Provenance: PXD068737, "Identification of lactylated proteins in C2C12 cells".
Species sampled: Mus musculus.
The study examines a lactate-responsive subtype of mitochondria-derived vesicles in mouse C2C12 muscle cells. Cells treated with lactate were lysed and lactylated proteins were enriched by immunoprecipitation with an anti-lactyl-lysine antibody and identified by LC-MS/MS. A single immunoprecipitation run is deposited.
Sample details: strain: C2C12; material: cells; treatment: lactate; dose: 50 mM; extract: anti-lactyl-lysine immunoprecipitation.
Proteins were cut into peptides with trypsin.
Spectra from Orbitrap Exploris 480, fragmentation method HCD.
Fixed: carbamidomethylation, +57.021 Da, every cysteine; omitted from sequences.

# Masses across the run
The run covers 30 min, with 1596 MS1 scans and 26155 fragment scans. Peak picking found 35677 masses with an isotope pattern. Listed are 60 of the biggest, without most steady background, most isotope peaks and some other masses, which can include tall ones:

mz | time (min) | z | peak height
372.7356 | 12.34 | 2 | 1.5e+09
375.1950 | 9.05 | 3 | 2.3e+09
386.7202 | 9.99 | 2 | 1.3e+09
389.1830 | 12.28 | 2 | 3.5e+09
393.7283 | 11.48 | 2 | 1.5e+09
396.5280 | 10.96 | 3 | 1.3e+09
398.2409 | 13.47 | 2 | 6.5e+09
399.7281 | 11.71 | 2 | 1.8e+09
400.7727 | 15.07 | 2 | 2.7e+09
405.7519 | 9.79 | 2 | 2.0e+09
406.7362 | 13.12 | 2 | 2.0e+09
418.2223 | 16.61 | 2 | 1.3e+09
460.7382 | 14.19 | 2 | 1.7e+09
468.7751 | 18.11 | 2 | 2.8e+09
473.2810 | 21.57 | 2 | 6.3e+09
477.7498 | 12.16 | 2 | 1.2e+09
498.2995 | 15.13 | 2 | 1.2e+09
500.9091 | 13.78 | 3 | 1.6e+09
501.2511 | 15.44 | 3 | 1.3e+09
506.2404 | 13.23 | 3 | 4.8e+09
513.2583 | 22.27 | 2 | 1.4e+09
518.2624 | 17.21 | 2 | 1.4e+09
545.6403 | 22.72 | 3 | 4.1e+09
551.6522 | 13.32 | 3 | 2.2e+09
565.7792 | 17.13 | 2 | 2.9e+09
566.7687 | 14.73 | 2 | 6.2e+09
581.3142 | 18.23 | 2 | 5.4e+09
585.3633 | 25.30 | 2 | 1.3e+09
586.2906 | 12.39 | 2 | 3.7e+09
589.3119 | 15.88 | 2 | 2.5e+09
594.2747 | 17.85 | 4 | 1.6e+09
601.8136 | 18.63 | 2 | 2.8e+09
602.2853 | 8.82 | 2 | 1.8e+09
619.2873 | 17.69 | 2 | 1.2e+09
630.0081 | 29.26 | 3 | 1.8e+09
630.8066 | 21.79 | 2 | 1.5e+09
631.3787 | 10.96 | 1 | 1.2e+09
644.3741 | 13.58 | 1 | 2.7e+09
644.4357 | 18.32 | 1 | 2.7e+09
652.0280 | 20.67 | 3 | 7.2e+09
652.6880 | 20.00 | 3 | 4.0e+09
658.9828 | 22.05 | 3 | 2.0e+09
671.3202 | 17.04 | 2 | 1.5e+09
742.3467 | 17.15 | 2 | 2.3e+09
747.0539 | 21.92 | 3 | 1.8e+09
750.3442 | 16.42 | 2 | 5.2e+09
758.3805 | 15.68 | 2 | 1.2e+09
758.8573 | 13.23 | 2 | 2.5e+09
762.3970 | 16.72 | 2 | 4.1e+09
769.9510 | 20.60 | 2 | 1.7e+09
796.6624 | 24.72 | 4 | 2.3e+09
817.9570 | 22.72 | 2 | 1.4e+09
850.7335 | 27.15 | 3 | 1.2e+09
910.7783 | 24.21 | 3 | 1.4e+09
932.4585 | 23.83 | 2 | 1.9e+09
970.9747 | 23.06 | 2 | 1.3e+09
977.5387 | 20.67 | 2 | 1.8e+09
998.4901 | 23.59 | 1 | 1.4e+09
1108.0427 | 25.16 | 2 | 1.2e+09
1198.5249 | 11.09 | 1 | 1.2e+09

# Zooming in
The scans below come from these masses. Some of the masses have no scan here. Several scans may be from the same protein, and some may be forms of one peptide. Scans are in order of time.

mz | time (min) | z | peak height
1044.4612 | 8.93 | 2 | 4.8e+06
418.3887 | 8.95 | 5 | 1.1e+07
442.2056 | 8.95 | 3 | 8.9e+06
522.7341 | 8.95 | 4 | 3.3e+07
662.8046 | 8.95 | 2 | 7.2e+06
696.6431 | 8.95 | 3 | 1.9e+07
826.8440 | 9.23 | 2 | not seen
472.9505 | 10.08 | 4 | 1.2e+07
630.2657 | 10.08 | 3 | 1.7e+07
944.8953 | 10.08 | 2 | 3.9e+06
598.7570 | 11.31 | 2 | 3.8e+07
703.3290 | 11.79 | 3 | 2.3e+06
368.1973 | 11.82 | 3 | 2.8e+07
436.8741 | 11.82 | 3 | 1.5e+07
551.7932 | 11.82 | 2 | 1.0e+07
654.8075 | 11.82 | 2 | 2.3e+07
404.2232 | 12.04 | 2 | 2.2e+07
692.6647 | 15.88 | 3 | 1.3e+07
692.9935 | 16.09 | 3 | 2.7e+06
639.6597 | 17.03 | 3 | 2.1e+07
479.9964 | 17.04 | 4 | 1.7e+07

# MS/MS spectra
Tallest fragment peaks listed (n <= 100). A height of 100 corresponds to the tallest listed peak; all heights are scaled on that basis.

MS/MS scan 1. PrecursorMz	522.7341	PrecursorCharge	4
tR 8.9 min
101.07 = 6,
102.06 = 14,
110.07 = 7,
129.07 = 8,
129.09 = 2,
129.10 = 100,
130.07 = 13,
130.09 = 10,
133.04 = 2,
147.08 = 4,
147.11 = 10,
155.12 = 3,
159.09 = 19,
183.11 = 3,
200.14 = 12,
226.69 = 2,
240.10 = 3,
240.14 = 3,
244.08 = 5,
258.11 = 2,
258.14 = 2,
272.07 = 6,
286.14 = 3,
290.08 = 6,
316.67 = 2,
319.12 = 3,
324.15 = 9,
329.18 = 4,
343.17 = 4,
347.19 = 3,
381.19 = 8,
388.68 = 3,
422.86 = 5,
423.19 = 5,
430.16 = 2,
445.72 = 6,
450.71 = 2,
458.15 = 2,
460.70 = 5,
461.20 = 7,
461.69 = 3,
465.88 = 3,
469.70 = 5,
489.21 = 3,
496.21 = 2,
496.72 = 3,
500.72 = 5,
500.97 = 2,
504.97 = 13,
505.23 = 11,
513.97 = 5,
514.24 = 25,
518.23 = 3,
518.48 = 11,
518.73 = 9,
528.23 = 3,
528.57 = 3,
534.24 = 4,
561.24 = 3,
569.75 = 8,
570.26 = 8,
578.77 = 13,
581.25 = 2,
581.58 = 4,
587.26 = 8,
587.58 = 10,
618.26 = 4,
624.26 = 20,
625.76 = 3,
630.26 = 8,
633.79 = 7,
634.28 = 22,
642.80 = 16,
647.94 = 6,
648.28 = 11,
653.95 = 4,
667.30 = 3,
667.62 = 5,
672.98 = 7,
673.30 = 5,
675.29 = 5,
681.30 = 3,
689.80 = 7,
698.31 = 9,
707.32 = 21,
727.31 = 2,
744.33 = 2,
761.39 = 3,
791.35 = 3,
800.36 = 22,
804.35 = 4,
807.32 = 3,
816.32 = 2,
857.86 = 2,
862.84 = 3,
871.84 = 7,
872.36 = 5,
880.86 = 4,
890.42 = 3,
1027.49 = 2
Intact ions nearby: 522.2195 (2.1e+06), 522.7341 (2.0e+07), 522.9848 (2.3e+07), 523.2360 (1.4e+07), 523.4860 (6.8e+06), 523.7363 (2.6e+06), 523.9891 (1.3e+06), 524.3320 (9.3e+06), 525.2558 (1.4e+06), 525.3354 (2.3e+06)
Candidates, best first: {"AKECWEQEHEEREAEK": 0.99}
From: Troponin I, slow skeletal muscle (Tnni1, Q9WUZ5)
Fragment ions: y(1) at 147.11, y(3) at 347.19, y(5)^2 at 316.67, y(6) at 761.39, y(6)^2 at 381.19, y(7) at 890.42, y(7)^2 at 445.72, y(8) at 1027.49, y(8)^2 at 514.24, y(8)^3 at 343.17, y(9)^2 at 578.77, y(10)^2 at 642.80, y(11)^2 at 707.32, y(12)^2 at 800.36, y(13)^3 at 587.26, y(14)^3 at 630.26, y(15)^4 at 504.97, b(2) at 200.14, b(3) at 329.18, b(4) at 489.21, b(5) at 675.29, b(6) at 804.35, b(13)^3 at 581.25, b(15)^3 at 647.94, y(1)-H2O at 129.10, y(1)-NH3 at 130.09, y(2)-H2O at 258.14, y(2)-NH3^2 at 130.07, y(9)-H2O^2 at 569.75, y(9)-NH3^2 at 570.26, y(10)-H2O^2 at 633.79, y(10)-NH3^2 at 634.28, y(11)-H2O^2 at 698.31, y(12)-H2O^2 at 791.35, b(2)-NH3 at 183.11, b(13)-NH3^2 at 862.84, prec-H2O^4 at 518.23, prec-NH3^4 at 518.48, internal-EQ-H2O at 240.10, internal-EQ at 258.11, internal-EC-H2O at 272.07, internal-EC at 290.08, immonium Q at 101.07, immonium E at 102.06, immonium H at 110.07, immonium C(cam) at 133.04, immonium W at 159.09, y(15)^4 isotope at 505.23, prec-NH3^4 isotope at 518.73, b(13)^3 isotope at 581.58, y(13)^3 isotope at 587.58, b(15)^3 isotope at 648.28

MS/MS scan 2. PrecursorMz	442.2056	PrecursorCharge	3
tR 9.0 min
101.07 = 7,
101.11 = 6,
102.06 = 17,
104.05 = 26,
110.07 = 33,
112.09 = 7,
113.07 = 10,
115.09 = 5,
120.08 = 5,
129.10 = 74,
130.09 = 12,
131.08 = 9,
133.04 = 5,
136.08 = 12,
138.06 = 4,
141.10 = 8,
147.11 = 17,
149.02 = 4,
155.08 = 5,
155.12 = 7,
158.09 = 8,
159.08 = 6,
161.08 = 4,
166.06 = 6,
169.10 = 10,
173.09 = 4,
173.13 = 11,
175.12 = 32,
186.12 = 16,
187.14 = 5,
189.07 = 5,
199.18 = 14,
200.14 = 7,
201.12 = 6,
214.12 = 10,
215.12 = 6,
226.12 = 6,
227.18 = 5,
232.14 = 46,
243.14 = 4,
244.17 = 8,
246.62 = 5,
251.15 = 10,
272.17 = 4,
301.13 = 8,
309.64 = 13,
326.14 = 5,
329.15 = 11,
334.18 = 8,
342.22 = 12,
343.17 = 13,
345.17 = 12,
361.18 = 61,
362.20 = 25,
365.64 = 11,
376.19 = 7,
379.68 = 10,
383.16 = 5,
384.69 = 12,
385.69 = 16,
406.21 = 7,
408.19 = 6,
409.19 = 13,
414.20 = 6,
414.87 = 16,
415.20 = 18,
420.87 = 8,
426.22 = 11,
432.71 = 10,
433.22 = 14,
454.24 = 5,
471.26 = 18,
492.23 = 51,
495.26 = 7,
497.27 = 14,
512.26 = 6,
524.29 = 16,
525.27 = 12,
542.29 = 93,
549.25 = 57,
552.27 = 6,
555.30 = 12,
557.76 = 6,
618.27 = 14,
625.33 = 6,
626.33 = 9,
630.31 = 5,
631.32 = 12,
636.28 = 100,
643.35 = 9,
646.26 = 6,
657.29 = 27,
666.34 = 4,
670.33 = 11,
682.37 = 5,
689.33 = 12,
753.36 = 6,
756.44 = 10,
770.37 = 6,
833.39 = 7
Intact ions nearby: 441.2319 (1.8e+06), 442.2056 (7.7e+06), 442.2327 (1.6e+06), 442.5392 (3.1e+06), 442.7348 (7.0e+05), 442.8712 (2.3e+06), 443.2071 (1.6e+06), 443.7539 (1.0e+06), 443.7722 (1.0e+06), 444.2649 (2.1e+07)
Candidates, best first: {"KNVEAM[Oxidation]SGMEGR": 0.99}
From: Troponin I, slow skeletal muscle (Tnni1, Q9WUZ5)
Fragment ions: y(1) at 175.12, y(2) at 232.14, y(3) at 361.18, y(4) at 492.23, y(4)^2 at 246.62, y(5) at 549.25, y(6) at 636.28, b(2) at 243.14, b(3) at 342.22, b(4) at 471.26, b(5) at 542.29, b(6) at 689.33, b(6)^2 at 345.17, b(8) at 833.39, y(1)-NH3 at 158.09, y(2)-NH3 at 215.12, y(6)-H2O at 618.27, y(6)-H2O^2 at 309.64, y(7)-H2O^2 at 383.16, b(2)-NH3 at 226.12, b(2)-H2O^2 at 113.07, b(4)-NH3 at 454.24, b(5)-H2O at 524.29, b(5)-NH3 at 525.27, b(6)-CH4SO at 625.33, b(7)-H2O^2 at 379.68, b(8)-H2O^2 at 408.19, a(1) at 101.11, prec-CH4SO^3 at 420.87, internal-GM-CO at 161.08, internal-NV-CO at 186.12, internal-GM at 189.07, internal-NV at 214.12, immonium E at 102.06, immonium M at 104.05, immonium R-NH3 at 112.09

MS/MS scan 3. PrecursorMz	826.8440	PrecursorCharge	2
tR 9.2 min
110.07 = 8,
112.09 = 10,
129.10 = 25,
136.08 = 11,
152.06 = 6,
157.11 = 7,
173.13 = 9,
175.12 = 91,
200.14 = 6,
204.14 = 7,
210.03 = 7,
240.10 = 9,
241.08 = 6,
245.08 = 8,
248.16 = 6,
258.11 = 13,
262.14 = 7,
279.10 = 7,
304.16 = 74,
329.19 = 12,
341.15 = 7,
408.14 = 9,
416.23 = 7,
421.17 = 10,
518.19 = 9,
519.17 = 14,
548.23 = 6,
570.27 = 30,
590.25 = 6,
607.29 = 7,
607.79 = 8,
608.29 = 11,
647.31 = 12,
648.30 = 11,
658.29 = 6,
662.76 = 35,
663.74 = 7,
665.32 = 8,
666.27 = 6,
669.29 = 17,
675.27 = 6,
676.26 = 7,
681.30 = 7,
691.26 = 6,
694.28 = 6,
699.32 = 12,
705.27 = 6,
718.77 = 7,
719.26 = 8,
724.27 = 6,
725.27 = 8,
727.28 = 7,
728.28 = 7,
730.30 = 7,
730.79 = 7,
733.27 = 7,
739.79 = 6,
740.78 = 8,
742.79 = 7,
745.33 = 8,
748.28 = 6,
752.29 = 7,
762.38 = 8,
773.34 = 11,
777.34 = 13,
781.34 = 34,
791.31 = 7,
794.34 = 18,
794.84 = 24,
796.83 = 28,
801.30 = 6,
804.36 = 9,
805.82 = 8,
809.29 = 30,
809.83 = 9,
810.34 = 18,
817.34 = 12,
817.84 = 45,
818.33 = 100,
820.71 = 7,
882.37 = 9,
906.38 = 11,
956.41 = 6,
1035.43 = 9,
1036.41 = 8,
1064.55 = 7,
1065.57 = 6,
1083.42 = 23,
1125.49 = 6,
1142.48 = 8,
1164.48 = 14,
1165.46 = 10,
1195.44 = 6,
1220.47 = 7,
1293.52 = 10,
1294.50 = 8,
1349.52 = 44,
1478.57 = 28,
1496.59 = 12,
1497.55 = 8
Candidates, best first: {"AKECWEQEHEER + a sodium ion in place of a proton (+21.982 Da) (site open)": 0.80, "KAECWEQEHEER, carrying a sodium ion in place of a proton (+21.982 Da) at an undetermined site": 0.05}
From: Troponin I, slow skeletal muscle (Tnni1, Q9WUZ5), if the peptide is right
Fragment ions for the first candidate: y(1) at 175.12, y(2) at 304.16, y(4) at 570.27, y(7) at 956.41, y(8) at 1142.48, y(10)^2 at 727.28, b(2) at 200.14, b(8) at 1083.42, b(9) at 1220.47, b(10) at 1349.52, b(10)^2 at 675.27, b(11) at 1478.57, b(11)^2 at 739.79, y(1)-H2O at 157.11, y(5)-H2O at 681.30, y(6)-NH3 at 810.34, y(10)-NH3^2 at 718.77, b(6)-NH3 at 809.29, b(11)-H2O^2 at 730.79, prec-H2O^2 at 817.84, prec-NH3^2 at 818.33, internal-EQ-H2O at 240.10, internal-EQ at 258.11, immonium H at 110.07, immonium R-NH3 at 112.09

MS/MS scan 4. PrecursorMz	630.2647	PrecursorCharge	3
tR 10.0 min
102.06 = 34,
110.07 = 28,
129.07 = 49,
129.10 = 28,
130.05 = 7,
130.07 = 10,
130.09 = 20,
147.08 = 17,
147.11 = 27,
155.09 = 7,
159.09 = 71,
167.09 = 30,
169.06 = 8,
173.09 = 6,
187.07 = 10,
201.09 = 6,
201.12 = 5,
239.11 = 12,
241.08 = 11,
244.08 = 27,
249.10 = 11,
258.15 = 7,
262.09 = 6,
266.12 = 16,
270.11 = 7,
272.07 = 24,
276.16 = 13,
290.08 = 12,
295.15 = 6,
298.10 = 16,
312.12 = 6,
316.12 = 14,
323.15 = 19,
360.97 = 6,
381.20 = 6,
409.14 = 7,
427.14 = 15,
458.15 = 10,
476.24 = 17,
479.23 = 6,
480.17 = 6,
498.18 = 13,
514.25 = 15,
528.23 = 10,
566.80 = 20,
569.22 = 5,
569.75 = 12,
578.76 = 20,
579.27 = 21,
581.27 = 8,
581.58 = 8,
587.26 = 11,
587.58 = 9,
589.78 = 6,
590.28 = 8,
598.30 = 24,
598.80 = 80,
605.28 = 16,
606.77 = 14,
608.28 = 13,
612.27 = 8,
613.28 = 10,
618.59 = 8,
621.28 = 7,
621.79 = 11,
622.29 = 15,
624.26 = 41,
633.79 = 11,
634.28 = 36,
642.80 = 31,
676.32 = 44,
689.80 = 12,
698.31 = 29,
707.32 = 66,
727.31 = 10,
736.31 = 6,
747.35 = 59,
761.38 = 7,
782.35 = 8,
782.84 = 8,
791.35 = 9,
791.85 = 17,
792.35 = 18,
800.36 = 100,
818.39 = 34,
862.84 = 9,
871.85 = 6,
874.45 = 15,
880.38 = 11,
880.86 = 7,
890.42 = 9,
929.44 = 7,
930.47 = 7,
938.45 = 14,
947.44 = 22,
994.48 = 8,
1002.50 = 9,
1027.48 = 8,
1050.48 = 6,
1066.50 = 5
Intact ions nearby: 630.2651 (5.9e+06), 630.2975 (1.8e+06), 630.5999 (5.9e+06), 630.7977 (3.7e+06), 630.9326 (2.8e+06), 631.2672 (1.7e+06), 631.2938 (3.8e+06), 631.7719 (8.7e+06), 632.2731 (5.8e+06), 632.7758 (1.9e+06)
Relative to scan 1, this peptide measures about 199.14 Da lighter. Recurring here: scan 1's y(6)^2, y(7), y(8), y(8)^2, y(9)^2, y(10)^2, y(11)^2 and y(12)^2. Shifted by that mass: that scan's b(4) to 290.08 (b(2) here).
Candidates, best first: {"ECWEQEHEEREAEK": 0.99}
From: Troponin I, slow skeletal muscle (Tnni1, Q9WUZ5)
Fragment ions: y(1) at 147.11, y(2) at 276.16, y(4) at 476.24, y(6) at 761.38, y(6)^2 at 381.20, y(7) at 890.42, y(8) at 1027.48, y(8)^2 at 514.25, y(9)^2 at 578.76, y(10)^2 at 642.80, y(11)^2 at 707.32, y(12)^2 at 800.36, y(13)^2 at 880.38, b(2) at 290.08, b(13)^2 at 871.85, y(1)-H2O at 129.10, y(1)-NH3 at 130.09, y(2)-H2O at 258.15, y(2)-NH3^2 at 130.07, y(9)-H2O^2 at 569.75, y(10)-H2O^2 at 633.79, y(10)-NH3^2 at 634.28, y(11)-H2O^2 at 698.31, y(12)-H2O^2 at 791.35, y(12)-NH3^2 at 791.85, b(2)-H2O at 272.07, b(3)-H2O at 458.15, b(13)-H2O^2 at 862.84, a(1) at 102.06, a(2) at 262.09, prec-H2O^3 at 624.26, internal-EA-CO at 173.09, internal-EA at 201.09, immonium H at 110.07, immonium W at 159.09, y(12)-NH3^2 isotope at 792.35

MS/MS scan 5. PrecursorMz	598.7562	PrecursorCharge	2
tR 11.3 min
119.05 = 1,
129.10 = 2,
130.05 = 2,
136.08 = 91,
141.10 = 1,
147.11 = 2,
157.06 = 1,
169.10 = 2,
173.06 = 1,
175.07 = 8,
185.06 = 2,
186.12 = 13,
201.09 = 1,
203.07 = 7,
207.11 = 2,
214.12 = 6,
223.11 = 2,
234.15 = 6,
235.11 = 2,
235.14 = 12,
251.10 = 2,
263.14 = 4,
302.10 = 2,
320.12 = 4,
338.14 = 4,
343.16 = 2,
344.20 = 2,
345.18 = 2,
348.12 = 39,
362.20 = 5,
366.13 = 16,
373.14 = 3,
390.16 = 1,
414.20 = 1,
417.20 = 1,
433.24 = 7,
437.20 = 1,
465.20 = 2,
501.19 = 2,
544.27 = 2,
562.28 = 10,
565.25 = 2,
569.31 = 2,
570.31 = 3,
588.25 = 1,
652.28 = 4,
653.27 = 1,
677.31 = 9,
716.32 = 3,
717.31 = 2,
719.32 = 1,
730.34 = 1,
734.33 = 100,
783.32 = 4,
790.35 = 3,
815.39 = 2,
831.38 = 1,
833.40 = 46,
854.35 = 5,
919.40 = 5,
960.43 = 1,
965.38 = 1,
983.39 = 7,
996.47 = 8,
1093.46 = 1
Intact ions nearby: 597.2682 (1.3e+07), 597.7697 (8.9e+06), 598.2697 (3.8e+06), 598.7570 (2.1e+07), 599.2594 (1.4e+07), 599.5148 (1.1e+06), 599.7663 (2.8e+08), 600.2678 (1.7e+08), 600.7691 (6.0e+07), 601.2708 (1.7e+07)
Against scan 2, the neutral mass is about 128.10 Da lighter. Moved by the same mass: scan 2's b(3) to 214.12 (b(2) here), b(4) to 343.16 (b(3) here), b(5) to 414.20 (b(4) here).
Candidates, best first: {"NVEAMSGM[Oxidation]EGR": 0.85}
From: Troponin I, slow skeletal muscle (Tnni1, Q9WUZ5)
Fragment ions: y(5) at 565.25, y(6) at 652.28, y(7) at 783.32, y(8) at 854.35, y(9) at 983.39, b(2) at 214.12, b(3) at 343.16, b(4) at 414.20, b(9) at 965.38, y(7)-CH4SO at 719.32, y(8)-CH4SO at 790.35, y(9)-CH4SO at 919.40, a(2) at 186.12

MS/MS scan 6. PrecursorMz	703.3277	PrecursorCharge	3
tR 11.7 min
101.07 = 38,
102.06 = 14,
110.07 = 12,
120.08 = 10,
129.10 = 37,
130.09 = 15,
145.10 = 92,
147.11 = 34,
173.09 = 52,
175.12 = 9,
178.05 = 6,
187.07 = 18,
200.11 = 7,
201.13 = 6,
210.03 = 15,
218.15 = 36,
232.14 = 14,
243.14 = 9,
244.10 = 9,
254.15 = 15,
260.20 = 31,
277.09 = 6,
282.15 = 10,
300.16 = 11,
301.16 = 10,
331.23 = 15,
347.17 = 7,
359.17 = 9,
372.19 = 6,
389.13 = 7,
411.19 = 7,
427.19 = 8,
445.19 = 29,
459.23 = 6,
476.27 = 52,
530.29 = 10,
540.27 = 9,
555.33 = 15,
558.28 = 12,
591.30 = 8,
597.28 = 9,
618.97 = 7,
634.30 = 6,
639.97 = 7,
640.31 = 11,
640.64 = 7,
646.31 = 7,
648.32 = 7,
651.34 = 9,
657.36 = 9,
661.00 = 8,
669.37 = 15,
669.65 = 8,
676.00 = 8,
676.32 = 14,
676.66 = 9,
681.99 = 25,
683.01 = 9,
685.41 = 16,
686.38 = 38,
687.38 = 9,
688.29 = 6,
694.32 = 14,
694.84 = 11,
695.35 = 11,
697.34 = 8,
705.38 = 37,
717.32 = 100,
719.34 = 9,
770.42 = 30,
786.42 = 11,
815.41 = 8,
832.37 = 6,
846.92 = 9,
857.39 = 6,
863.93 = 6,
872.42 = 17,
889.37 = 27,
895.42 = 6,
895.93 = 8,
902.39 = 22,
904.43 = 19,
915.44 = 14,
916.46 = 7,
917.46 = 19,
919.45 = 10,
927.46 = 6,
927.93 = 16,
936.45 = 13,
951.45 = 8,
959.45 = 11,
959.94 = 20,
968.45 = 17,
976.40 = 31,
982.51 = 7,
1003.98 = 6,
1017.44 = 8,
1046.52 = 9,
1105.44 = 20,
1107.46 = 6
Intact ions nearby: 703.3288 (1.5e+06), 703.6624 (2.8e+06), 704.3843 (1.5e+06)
Candidates, best first: {"TAQDKIEEM[Oxidation]EM[Oxidation]TNSHLAK": 0.99}
From: Leucine-rich repeat flightless-interacting protein 2 (Lrrfip2, Q91WK0)
Fragment ions: y(1) at 147.11, y(2) at 218.15, y(3) at 331.23, y(5) at 555.33, y(6) at 669.37, y(7) at 770.42, y(8) at 917.46, y(8)^2 at 459.23, y(10)^2 at 597.28, y(14)^2 at 846.92, y(15)^2 at 904.43, y(16)^2 at 968.45, y(17)^2 at 1003.98, b(2) at 173.09, b(3) at 301.16, b(6) at 657.36, b(7) at 786.42, b(8) at 915.44, b(15)^2 at 889.37, y(1)-H2O at 129.10, y(1)-NH3 at 130.09, y(2)-NH3 at 201.13, y(9)-CH4SO at 982.51, y(12)-H2O^2 at 717.32, y(15)-CH4SO^2 at 872.42, y(15)-H2O^2 at 895.42, y(16)-CH4SO^2 at 936.45, y(16)-H2O^2 at 959.45, y(16)-NH3^2 at 959.94, a(2) at 145.10, prec-CH4SO^3 at 681.99, prec-H2O^3 at 697.34, internal-QDK at 372.19, immonium Q at 101.07, immonium E at 102.06, immonium H at 110.07
Probable second peptide in the scan: EGIESGDPGTDDGR (2+, m/z 702.80): y(1) at 175.12, b(2) at 187.07, y(2) at 232.14, b(3) at 300.16, y(3) at 347.17, y(10) at 976.40, y(11) at 1105.44

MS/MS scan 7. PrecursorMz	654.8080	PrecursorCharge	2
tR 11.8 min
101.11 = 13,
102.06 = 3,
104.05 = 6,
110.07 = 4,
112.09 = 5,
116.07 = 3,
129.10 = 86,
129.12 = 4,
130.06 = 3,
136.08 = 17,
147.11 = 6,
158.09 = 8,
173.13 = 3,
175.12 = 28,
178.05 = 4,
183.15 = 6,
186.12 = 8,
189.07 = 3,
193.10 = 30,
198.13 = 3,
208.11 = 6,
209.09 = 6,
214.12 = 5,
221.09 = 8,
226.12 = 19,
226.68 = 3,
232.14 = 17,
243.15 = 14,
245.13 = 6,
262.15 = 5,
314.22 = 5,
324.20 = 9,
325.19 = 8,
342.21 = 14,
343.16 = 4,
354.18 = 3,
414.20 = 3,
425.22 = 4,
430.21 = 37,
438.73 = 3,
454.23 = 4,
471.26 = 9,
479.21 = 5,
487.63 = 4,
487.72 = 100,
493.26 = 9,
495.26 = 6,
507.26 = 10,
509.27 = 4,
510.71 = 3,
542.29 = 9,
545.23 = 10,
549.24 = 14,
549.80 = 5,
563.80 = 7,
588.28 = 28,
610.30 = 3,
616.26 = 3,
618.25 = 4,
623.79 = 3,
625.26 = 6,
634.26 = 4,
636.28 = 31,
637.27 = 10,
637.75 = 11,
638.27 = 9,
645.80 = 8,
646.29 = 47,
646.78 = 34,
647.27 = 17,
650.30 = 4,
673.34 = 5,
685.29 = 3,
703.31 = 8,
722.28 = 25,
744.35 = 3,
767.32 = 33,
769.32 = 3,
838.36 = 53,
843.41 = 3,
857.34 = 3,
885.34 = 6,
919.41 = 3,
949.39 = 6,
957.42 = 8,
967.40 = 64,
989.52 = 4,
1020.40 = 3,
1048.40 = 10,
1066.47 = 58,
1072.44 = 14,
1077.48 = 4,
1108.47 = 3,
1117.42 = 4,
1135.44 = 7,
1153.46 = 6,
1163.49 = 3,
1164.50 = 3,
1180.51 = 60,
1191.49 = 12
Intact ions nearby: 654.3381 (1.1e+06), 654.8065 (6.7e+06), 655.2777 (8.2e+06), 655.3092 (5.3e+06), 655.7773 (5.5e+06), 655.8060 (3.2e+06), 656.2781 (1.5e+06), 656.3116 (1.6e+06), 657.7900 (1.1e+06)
Compared with scan 2, the neutral mass is about 15.99 Da lighter. Recurring here: scan 2's b(2), b(3), b(4), b(5), y(1), y(2), y(5) and y(6). Moved by the same mass: scan 2's b(6) to 673.34.
Candidates, best first: {"KNVEAMSGMEGR": 0.99}
From: Troponin I, slow skeletal muscle (Tnni1, Q9WUZ5)
Fragment ions: y(1) at 175.12, y(2) at 232.14, y(5) at 549.24, y(6) at 636.28, y(7) at 767.32, y(8) at 838.36, y(9) at 967.40, y(10) at 1066.47, y(11) at 1180.51, b(2) at 243.15, b(3) at 342.21, b(4) at 471.26, b(5) at 542.29, b(6) at 673.34, b(10) at 1077.48, y(1)-NH3 at 158.09, y(9)-H2O at 949.39, y(11)-NH3 at 1163.49, b(2)-NH3 at 226.12, b(3)-H2O at 324.20, b(3)-NH3 at 325.19, b(4)-NH3 at 454.23, a(1) at 101.11, a(3) at 314.22, prec-H2O^2 at 645.80, prec-NH3^2 at 646.29, internal-NV-CO at 186.12, internal-GM at 189.07, internal-NV at 214.12, internal-NVE at 343.16, internal-NVEA at 414.20, immonium E at 102.06, immonium M at 104.05, immonium R-NH3 at 112.09, immonium R at 129.12, y(11)-NH3 isotope at 1164.50
Probable second peptide in the scan: GYDDRDYYSR (2+, m/z 655.28): b(2) at 221.09, y(2) at 262.15, y(3) at 425.22, y(4) at 588.28, y(5) at 703.31, b(6) at 722.28, b(7) at 885.34, b(8) at 1048.40, b(9) at 1135.44

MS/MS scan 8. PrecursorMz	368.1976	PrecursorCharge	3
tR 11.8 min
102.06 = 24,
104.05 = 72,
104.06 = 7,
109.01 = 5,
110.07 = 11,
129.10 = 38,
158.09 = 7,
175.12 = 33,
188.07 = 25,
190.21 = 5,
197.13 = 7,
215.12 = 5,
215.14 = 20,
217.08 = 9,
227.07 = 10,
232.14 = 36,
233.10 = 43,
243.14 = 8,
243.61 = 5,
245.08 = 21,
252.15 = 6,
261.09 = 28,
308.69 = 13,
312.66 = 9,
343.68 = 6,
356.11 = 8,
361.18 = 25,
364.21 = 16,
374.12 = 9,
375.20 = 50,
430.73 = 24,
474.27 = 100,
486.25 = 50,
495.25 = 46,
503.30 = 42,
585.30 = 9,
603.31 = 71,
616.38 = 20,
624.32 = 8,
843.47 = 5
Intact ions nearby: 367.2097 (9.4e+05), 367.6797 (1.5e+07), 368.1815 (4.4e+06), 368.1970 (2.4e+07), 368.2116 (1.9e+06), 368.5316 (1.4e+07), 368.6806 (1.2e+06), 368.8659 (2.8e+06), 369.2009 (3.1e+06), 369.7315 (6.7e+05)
Candidates, best first: {"IEDELKAER": 0.99}
From: Leucine-rich repeat flightless-interacting protein 2 (Lrrfip2, Q91WK0)
Fragment ions: y(1) at 175.12, y(3) at 375.20, y(4) at 503.30, y(4)^2 at 252.15, y(5) at 616.38, y(5)^2 at 308.69, y(7)^2 at 430.73, y(8)^2 at 495.25, b(2) at 243.14, y(1)-NH3 at 158.09, y(6)-H2O^2 at 364.21, y(8)-H2O^2 at 486.25, a(2) at 215.14, internal-EDE-H2O at 356.11, internal-EDE at 374.12, immonium E at 102.06

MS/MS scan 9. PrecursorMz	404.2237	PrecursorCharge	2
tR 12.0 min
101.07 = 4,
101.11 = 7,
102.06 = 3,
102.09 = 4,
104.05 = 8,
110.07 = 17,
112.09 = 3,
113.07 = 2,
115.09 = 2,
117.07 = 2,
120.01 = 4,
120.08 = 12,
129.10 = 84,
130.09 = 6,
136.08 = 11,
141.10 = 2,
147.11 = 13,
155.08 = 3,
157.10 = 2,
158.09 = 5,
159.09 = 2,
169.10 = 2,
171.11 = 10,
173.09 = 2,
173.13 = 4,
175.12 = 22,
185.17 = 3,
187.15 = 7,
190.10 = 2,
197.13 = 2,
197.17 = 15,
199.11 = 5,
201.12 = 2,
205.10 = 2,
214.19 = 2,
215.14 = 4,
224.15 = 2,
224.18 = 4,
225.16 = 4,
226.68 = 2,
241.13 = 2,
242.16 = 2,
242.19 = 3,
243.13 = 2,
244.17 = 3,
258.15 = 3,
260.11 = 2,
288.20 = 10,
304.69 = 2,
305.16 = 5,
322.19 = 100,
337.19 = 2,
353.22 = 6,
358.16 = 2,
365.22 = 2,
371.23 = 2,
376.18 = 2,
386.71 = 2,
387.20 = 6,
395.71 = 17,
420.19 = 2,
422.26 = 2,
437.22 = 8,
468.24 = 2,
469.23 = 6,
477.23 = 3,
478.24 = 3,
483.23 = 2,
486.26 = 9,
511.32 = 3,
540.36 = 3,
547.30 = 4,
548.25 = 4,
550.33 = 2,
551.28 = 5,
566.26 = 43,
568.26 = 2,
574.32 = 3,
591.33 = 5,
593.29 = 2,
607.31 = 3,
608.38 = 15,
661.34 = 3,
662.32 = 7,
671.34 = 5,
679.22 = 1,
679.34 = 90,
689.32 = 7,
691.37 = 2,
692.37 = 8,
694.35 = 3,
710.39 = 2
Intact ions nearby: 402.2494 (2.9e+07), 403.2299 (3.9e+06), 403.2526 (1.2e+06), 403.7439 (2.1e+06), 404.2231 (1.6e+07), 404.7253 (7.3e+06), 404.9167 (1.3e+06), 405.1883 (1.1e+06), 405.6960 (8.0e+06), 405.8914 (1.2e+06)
Candidates, best first: {"TVGIDFR": 0.65, "VSAIDFR": 0.25}
From: Ras-related protein Rab-26 (Rab26, Q504M8) (or a close relative), if the peptide is right
Fragment ions for the first candidate: y(1) at 175.12, y(2) at 322.19, y(3) at 437.22, b(2) at 201.12, b(3) at 258.15, b(4) at 371.23, b(5) at 486.26, y(1)-NH3 at 158.09, y(2)-NH3 at 305.16, y(3)-NH3 at 420.19, b(4)-H2O at 353.22, b(5)-H2O at 468.24, a(2) at 173.13, prec-NH3^2 at 395.71, immonium R-NH3 at 112.09, immonium F at 120.08

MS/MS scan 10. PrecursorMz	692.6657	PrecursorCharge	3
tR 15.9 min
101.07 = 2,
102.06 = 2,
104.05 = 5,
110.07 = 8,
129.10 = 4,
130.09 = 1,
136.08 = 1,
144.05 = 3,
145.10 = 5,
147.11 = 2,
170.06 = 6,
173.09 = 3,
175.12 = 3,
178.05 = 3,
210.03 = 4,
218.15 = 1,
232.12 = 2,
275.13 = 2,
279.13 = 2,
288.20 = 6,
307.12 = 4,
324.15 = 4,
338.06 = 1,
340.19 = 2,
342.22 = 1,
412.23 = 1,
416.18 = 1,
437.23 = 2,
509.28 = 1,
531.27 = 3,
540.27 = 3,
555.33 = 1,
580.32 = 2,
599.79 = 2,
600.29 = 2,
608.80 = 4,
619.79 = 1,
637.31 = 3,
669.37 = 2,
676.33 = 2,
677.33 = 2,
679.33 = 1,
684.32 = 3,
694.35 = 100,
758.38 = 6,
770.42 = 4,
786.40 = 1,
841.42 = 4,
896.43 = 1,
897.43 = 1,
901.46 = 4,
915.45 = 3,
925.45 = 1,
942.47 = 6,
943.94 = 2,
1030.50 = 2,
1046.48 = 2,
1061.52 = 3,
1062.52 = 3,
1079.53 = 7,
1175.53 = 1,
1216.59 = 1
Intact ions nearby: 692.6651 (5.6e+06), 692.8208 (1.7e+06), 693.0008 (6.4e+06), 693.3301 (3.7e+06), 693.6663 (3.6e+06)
Against scan 6, the neutral mass is about 31.99 Da lighter. Recurring here: scan 6's b(2), b(7), b(8), y(1), y(2), y(6) and y(7).
Candidates, best first: {"TAQDKIEEMEMTNSHLAK": 0.99}
From: Leucine-rich repeat flightless-interacting protein 2 (Lrrfip2, Q91WK0)
Fragment ions: y(1) at 147.11, y(2) at 218.15, y(6) at 669.37, y(7) at 770.42, y(8) at 901.46, y(9) at 1030.50, b(2) at 173.09, b(4) at 416.18, b(7) at 786.40, b(8) at 915.45, b(9) at 1046.48, b(10) at 1175.53, y(1)-H2O at 129.10, y(1)-NH3 at 130.09, y(16)-NH3^2 at 943.94, b(8)-H2O at 897.43, a(2) at 145.10, immonium Q at 101.07, immonium E at 102.06, immonium M at 104.05, immonium H at 110.07

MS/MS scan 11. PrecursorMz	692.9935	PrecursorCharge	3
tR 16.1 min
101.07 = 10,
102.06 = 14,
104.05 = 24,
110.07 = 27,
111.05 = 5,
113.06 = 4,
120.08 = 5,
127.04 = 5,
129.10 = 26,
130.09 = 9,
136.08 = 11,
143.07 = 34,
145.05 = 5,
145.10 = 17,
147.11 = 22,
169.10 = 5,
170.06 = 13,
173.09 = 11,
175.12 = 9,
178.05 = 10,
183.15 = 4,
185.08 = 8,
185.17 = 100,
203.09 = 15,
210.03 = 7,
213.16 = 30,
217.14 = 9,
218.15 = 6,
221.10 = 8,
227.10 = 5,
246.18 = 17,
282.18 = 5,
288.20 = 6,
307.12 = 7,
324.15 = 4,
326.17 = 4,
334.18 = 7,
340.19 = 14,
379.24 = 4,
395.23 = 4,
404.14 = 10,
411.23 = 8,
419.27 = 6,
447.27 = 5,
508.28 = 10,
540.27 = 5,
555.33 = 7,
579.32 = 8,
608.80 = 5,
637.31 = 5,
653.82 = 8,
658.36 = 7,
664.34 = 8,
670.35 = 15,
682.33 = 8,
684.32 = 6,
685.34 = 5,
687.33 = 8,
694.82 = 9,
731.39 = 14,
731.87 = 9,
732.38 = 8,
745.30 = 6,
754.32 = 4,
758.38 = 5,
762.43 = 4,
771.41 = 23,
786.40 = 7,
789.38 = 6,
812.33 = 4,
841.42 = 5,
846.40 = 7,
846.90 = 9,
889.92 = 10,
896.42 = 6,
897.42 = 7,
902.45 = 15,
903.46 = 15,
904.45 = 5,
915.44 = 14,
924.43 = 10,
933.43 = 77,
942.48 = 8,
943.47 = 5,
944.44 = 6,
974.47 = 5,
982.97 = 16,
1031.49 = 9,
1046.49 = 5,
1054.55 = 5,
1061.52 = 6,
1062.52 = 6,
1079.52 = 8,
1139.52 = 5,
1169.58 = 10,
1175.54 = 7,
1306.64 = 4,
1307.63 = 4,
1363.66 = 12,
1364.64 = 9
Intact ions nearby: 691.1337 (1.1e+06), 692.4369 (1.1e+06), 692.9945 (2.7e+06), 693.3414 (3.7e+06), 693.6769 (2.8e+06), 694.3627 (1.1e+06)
Relative to scan 10, the neutral mass is about 0.98 Da heavier. The peaks in common include scan 10's b(2), b(7), b(8), b(9), b(10), y(1) and y(2). Shifted by that mass: that scan's y(6) to 670.35, y(7) to 771.41, y(8) to 902.45, y(9) to 1031.49.
Candidates, best first: {"TAQDKIEEMEMTN[Deamidated]SHLAK": 0.98}
From: Leucine-rich repeat flightless-interacting protein 2 (Lrrfip2, Q91WK0)
Fragment ions: y(1) at 147.11, y(2) at 218.15, y(5) at 555.33, y(6) at 670.35, y(7) at 771.41, y(8) at 902.45, y(9) at 1031.49, b(2) at 173.09, b(7) at 786.40, b(8) at 915.44, b(9) at 1046.49, b(10) at 1175.54, y(1)-H2O at 129.10, y(1)-NH3 at 130.09, y(16)-NH3^2 at 944.44, b(8)-H2O at 897.42, a(2) at 145.10, prec-NH3^3 at 687.33, immonium Q at 101.07, immonium E at 102.06, immonium M at 104.05, immonium H at 110.07

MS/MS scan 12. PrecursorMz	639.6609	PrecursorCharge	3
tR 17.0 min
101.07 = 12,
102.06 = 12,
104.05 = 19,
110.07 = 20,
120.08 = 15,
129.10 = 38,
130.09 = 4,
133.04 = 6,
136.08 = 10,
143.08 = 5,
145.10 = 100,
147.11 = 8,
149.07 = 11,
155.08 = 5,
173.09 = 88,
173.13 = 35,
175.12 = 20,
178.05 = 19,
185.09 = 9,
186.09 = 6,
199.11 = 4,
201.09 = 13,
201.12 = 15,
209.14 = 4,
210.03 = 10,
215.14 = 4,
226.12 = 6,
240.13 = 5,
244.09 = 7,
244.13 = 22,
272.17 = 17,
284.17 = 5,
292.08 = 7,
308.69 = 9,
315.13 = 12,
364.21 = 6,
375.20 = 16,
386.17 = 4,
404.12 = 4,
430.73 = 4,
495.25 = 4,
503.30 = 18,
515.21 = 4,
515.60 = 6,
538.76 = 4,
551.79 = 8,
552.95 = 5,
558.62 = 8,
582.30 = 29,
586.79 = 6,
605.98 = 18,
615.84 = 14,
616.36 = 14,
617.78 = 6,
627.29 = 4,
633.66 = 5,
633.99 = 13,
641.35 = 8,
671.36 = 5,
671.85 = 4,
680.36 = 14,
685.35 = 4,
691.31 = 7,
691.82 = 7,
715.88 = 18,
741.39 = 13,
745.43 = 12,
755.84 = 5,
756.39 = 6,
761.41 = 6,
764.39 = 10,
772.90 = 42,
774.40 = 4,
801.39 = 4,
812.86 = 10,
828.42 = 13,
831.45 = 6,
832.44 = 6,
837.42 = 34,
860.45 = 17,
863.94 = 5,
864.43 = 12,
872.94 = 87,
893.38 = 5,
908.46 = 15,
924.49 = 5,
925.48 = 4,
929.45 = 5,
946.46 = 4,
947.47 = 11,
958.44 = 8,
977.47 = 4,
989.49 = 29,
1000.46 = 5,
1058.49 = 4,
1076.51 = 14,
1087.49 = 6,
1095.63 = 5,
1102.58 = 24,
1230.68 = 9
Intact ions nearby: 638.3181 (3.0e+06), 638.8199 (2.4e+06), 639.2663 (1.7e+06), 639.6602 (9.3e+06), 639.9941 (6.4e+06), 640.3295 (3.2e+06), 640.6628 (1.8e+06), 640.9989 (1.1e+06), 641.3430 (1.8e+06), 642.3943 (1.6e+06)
Relative to scan 8, the neutral mass is about 814.39 Da heavier. Recurring here: scan 8's y(1), y(3), y(4), y(5)^2, y(7)^2 and y(8)^2.
Candidates, best first: {"TAAENAEKIEDELKAER": 0.99}
From: Leucine-rich repeat flightless-interacting protein 2 (Lrrfip2, Q91WK0)
Fragment ions: y(1) at 175.12, y(3) at 375.20, y(4) at 503.30, y(5)^2 at 308.69, y(6) at 745.43, y(7) at 860.45, y(7)^2 at 430.73, y(8) at 989.49, y(8)^2 at 495.25, y(9) at 1102.58, y(9)^2 at 551.79, y(10) at 1230.68, y(10)^2 at 615.84, y(11)^2 at 680.36, y(12)^2 at 715.88, y(13)^2 at 772.90, y(14)^2 at 837.42, y(14)^3 at 558.62, y(15)^2 at 872.94, y(15)^3 at 582.30, y(16)^2 at 908.46, y(16)^3 at 605.98, b(2) at 173.09, b(3) at 244.13, y(6)-H2O^2 at 364.21, y(11)-H2O^2 at 671.36, y(11)-NH3^2 at 671.85, y(13)-NH3^2 at 764.39, y(14)-H2O^2 at 828.42, y(15)-H2O^2 at 863.94, y(15)-NH3^2 at 864.43, b(2)-H2O at 155.08, b(3)-H2O at 226.12, a(2) at 145.10, prec-H2O^3 at 633.66, prec-NH3^3 at 633.99, internal-AA at 143.08, internal-NA at 186.09, internal-AE at 201.09, internal-EN at 244.09, internal-AEN at 315.13, internal-AAEN at 386.17, immonium E at 102.06

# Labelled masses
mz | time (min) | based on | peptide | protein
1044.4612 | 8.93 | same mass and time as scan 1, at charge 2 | AKECWEQEHEEREAEK | Tnni1
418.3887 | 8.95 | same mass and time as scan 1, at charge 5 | AKECWEQEHEEREAEK | Tnni1
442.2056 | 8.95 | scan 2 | KNVEAM[Oxidation]SGMEGR | Tnni1
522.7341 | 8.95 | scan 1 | AKECWEQEHEEREAEK | Tnni1
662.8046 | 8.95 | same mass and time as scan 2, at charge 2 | KNVEAM[Oxidation]SGMEGR | Tnni1
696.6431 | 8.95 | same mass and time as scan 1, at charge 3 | AKECWEQEHEEREAEK | Tnni1
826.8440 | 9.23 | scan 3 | AKECWEQEHEER and a sodium ion in place of a proton (+21.982 Da), position not fixed by the fragments (uncertain) | Tnni1, if the peptide is right
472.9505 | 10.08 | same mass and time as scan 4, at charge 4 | ECWEQEHEEREAEK | Tnni1
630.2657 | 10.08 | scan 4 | ECWEQEHEEREAEK | Tnni1
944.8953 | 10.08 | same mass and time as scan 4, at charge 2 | ECWEQEHEEREAEK | Tnni1
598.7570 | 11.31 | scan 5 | NVEAMSGM[Oxidation]EGR | Tnni1
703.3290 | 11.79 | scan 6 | TAQDKIEEM[Oxidation]EM[Oxidation]TNSHLAK | Lrrfip2
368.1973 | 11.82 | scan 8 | IEDELKAER | Lrrfip2
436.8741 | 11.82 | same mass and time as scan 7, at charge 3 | KNVEAMSGMEGR | Tnni1
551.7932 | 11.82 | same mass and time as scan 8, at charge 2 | IEDELKAER | Lrrfip2
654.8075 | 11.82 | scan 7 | KNVEAMSGMEGR | Tnni1
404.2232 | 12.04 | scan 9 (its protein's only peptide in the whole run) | TVGIDFR (uncertain) | Rab26 (or a close relative), if the peptide is right (rests on one peptide)
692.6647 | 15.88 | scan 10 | TAQDKIEEMEMTNSHLAK | Lrrfip2
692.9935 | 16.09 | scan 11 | TAQDKIEEMEMTN[Deamidated]SHLAK | Lrrfip2
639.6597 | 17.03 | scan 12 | TAAENAEKIEDELKAER | Lrrfip2
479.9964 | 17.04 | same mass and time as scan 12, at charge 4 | TAAENAEKIEDELKAER | Lrrfip2

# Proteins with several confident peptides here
- Scans 1, 2, 4, 5 and 7: 4 peptides of Troponin I, slow skeletal muscle (Tnni1, Q9WUZ5). These scans cover residues 26-41 and 163-174 of its 187 residues. Scan 3 may belong here too.
- Scans 6, 8, 10, 11 and 12: 3 peptides of Leucine-rich repeat flightless-interacting protein 2 (Lrrfip2, Q91WK0). These scans cover residues 357-373 and 382-399 of its 415 residues.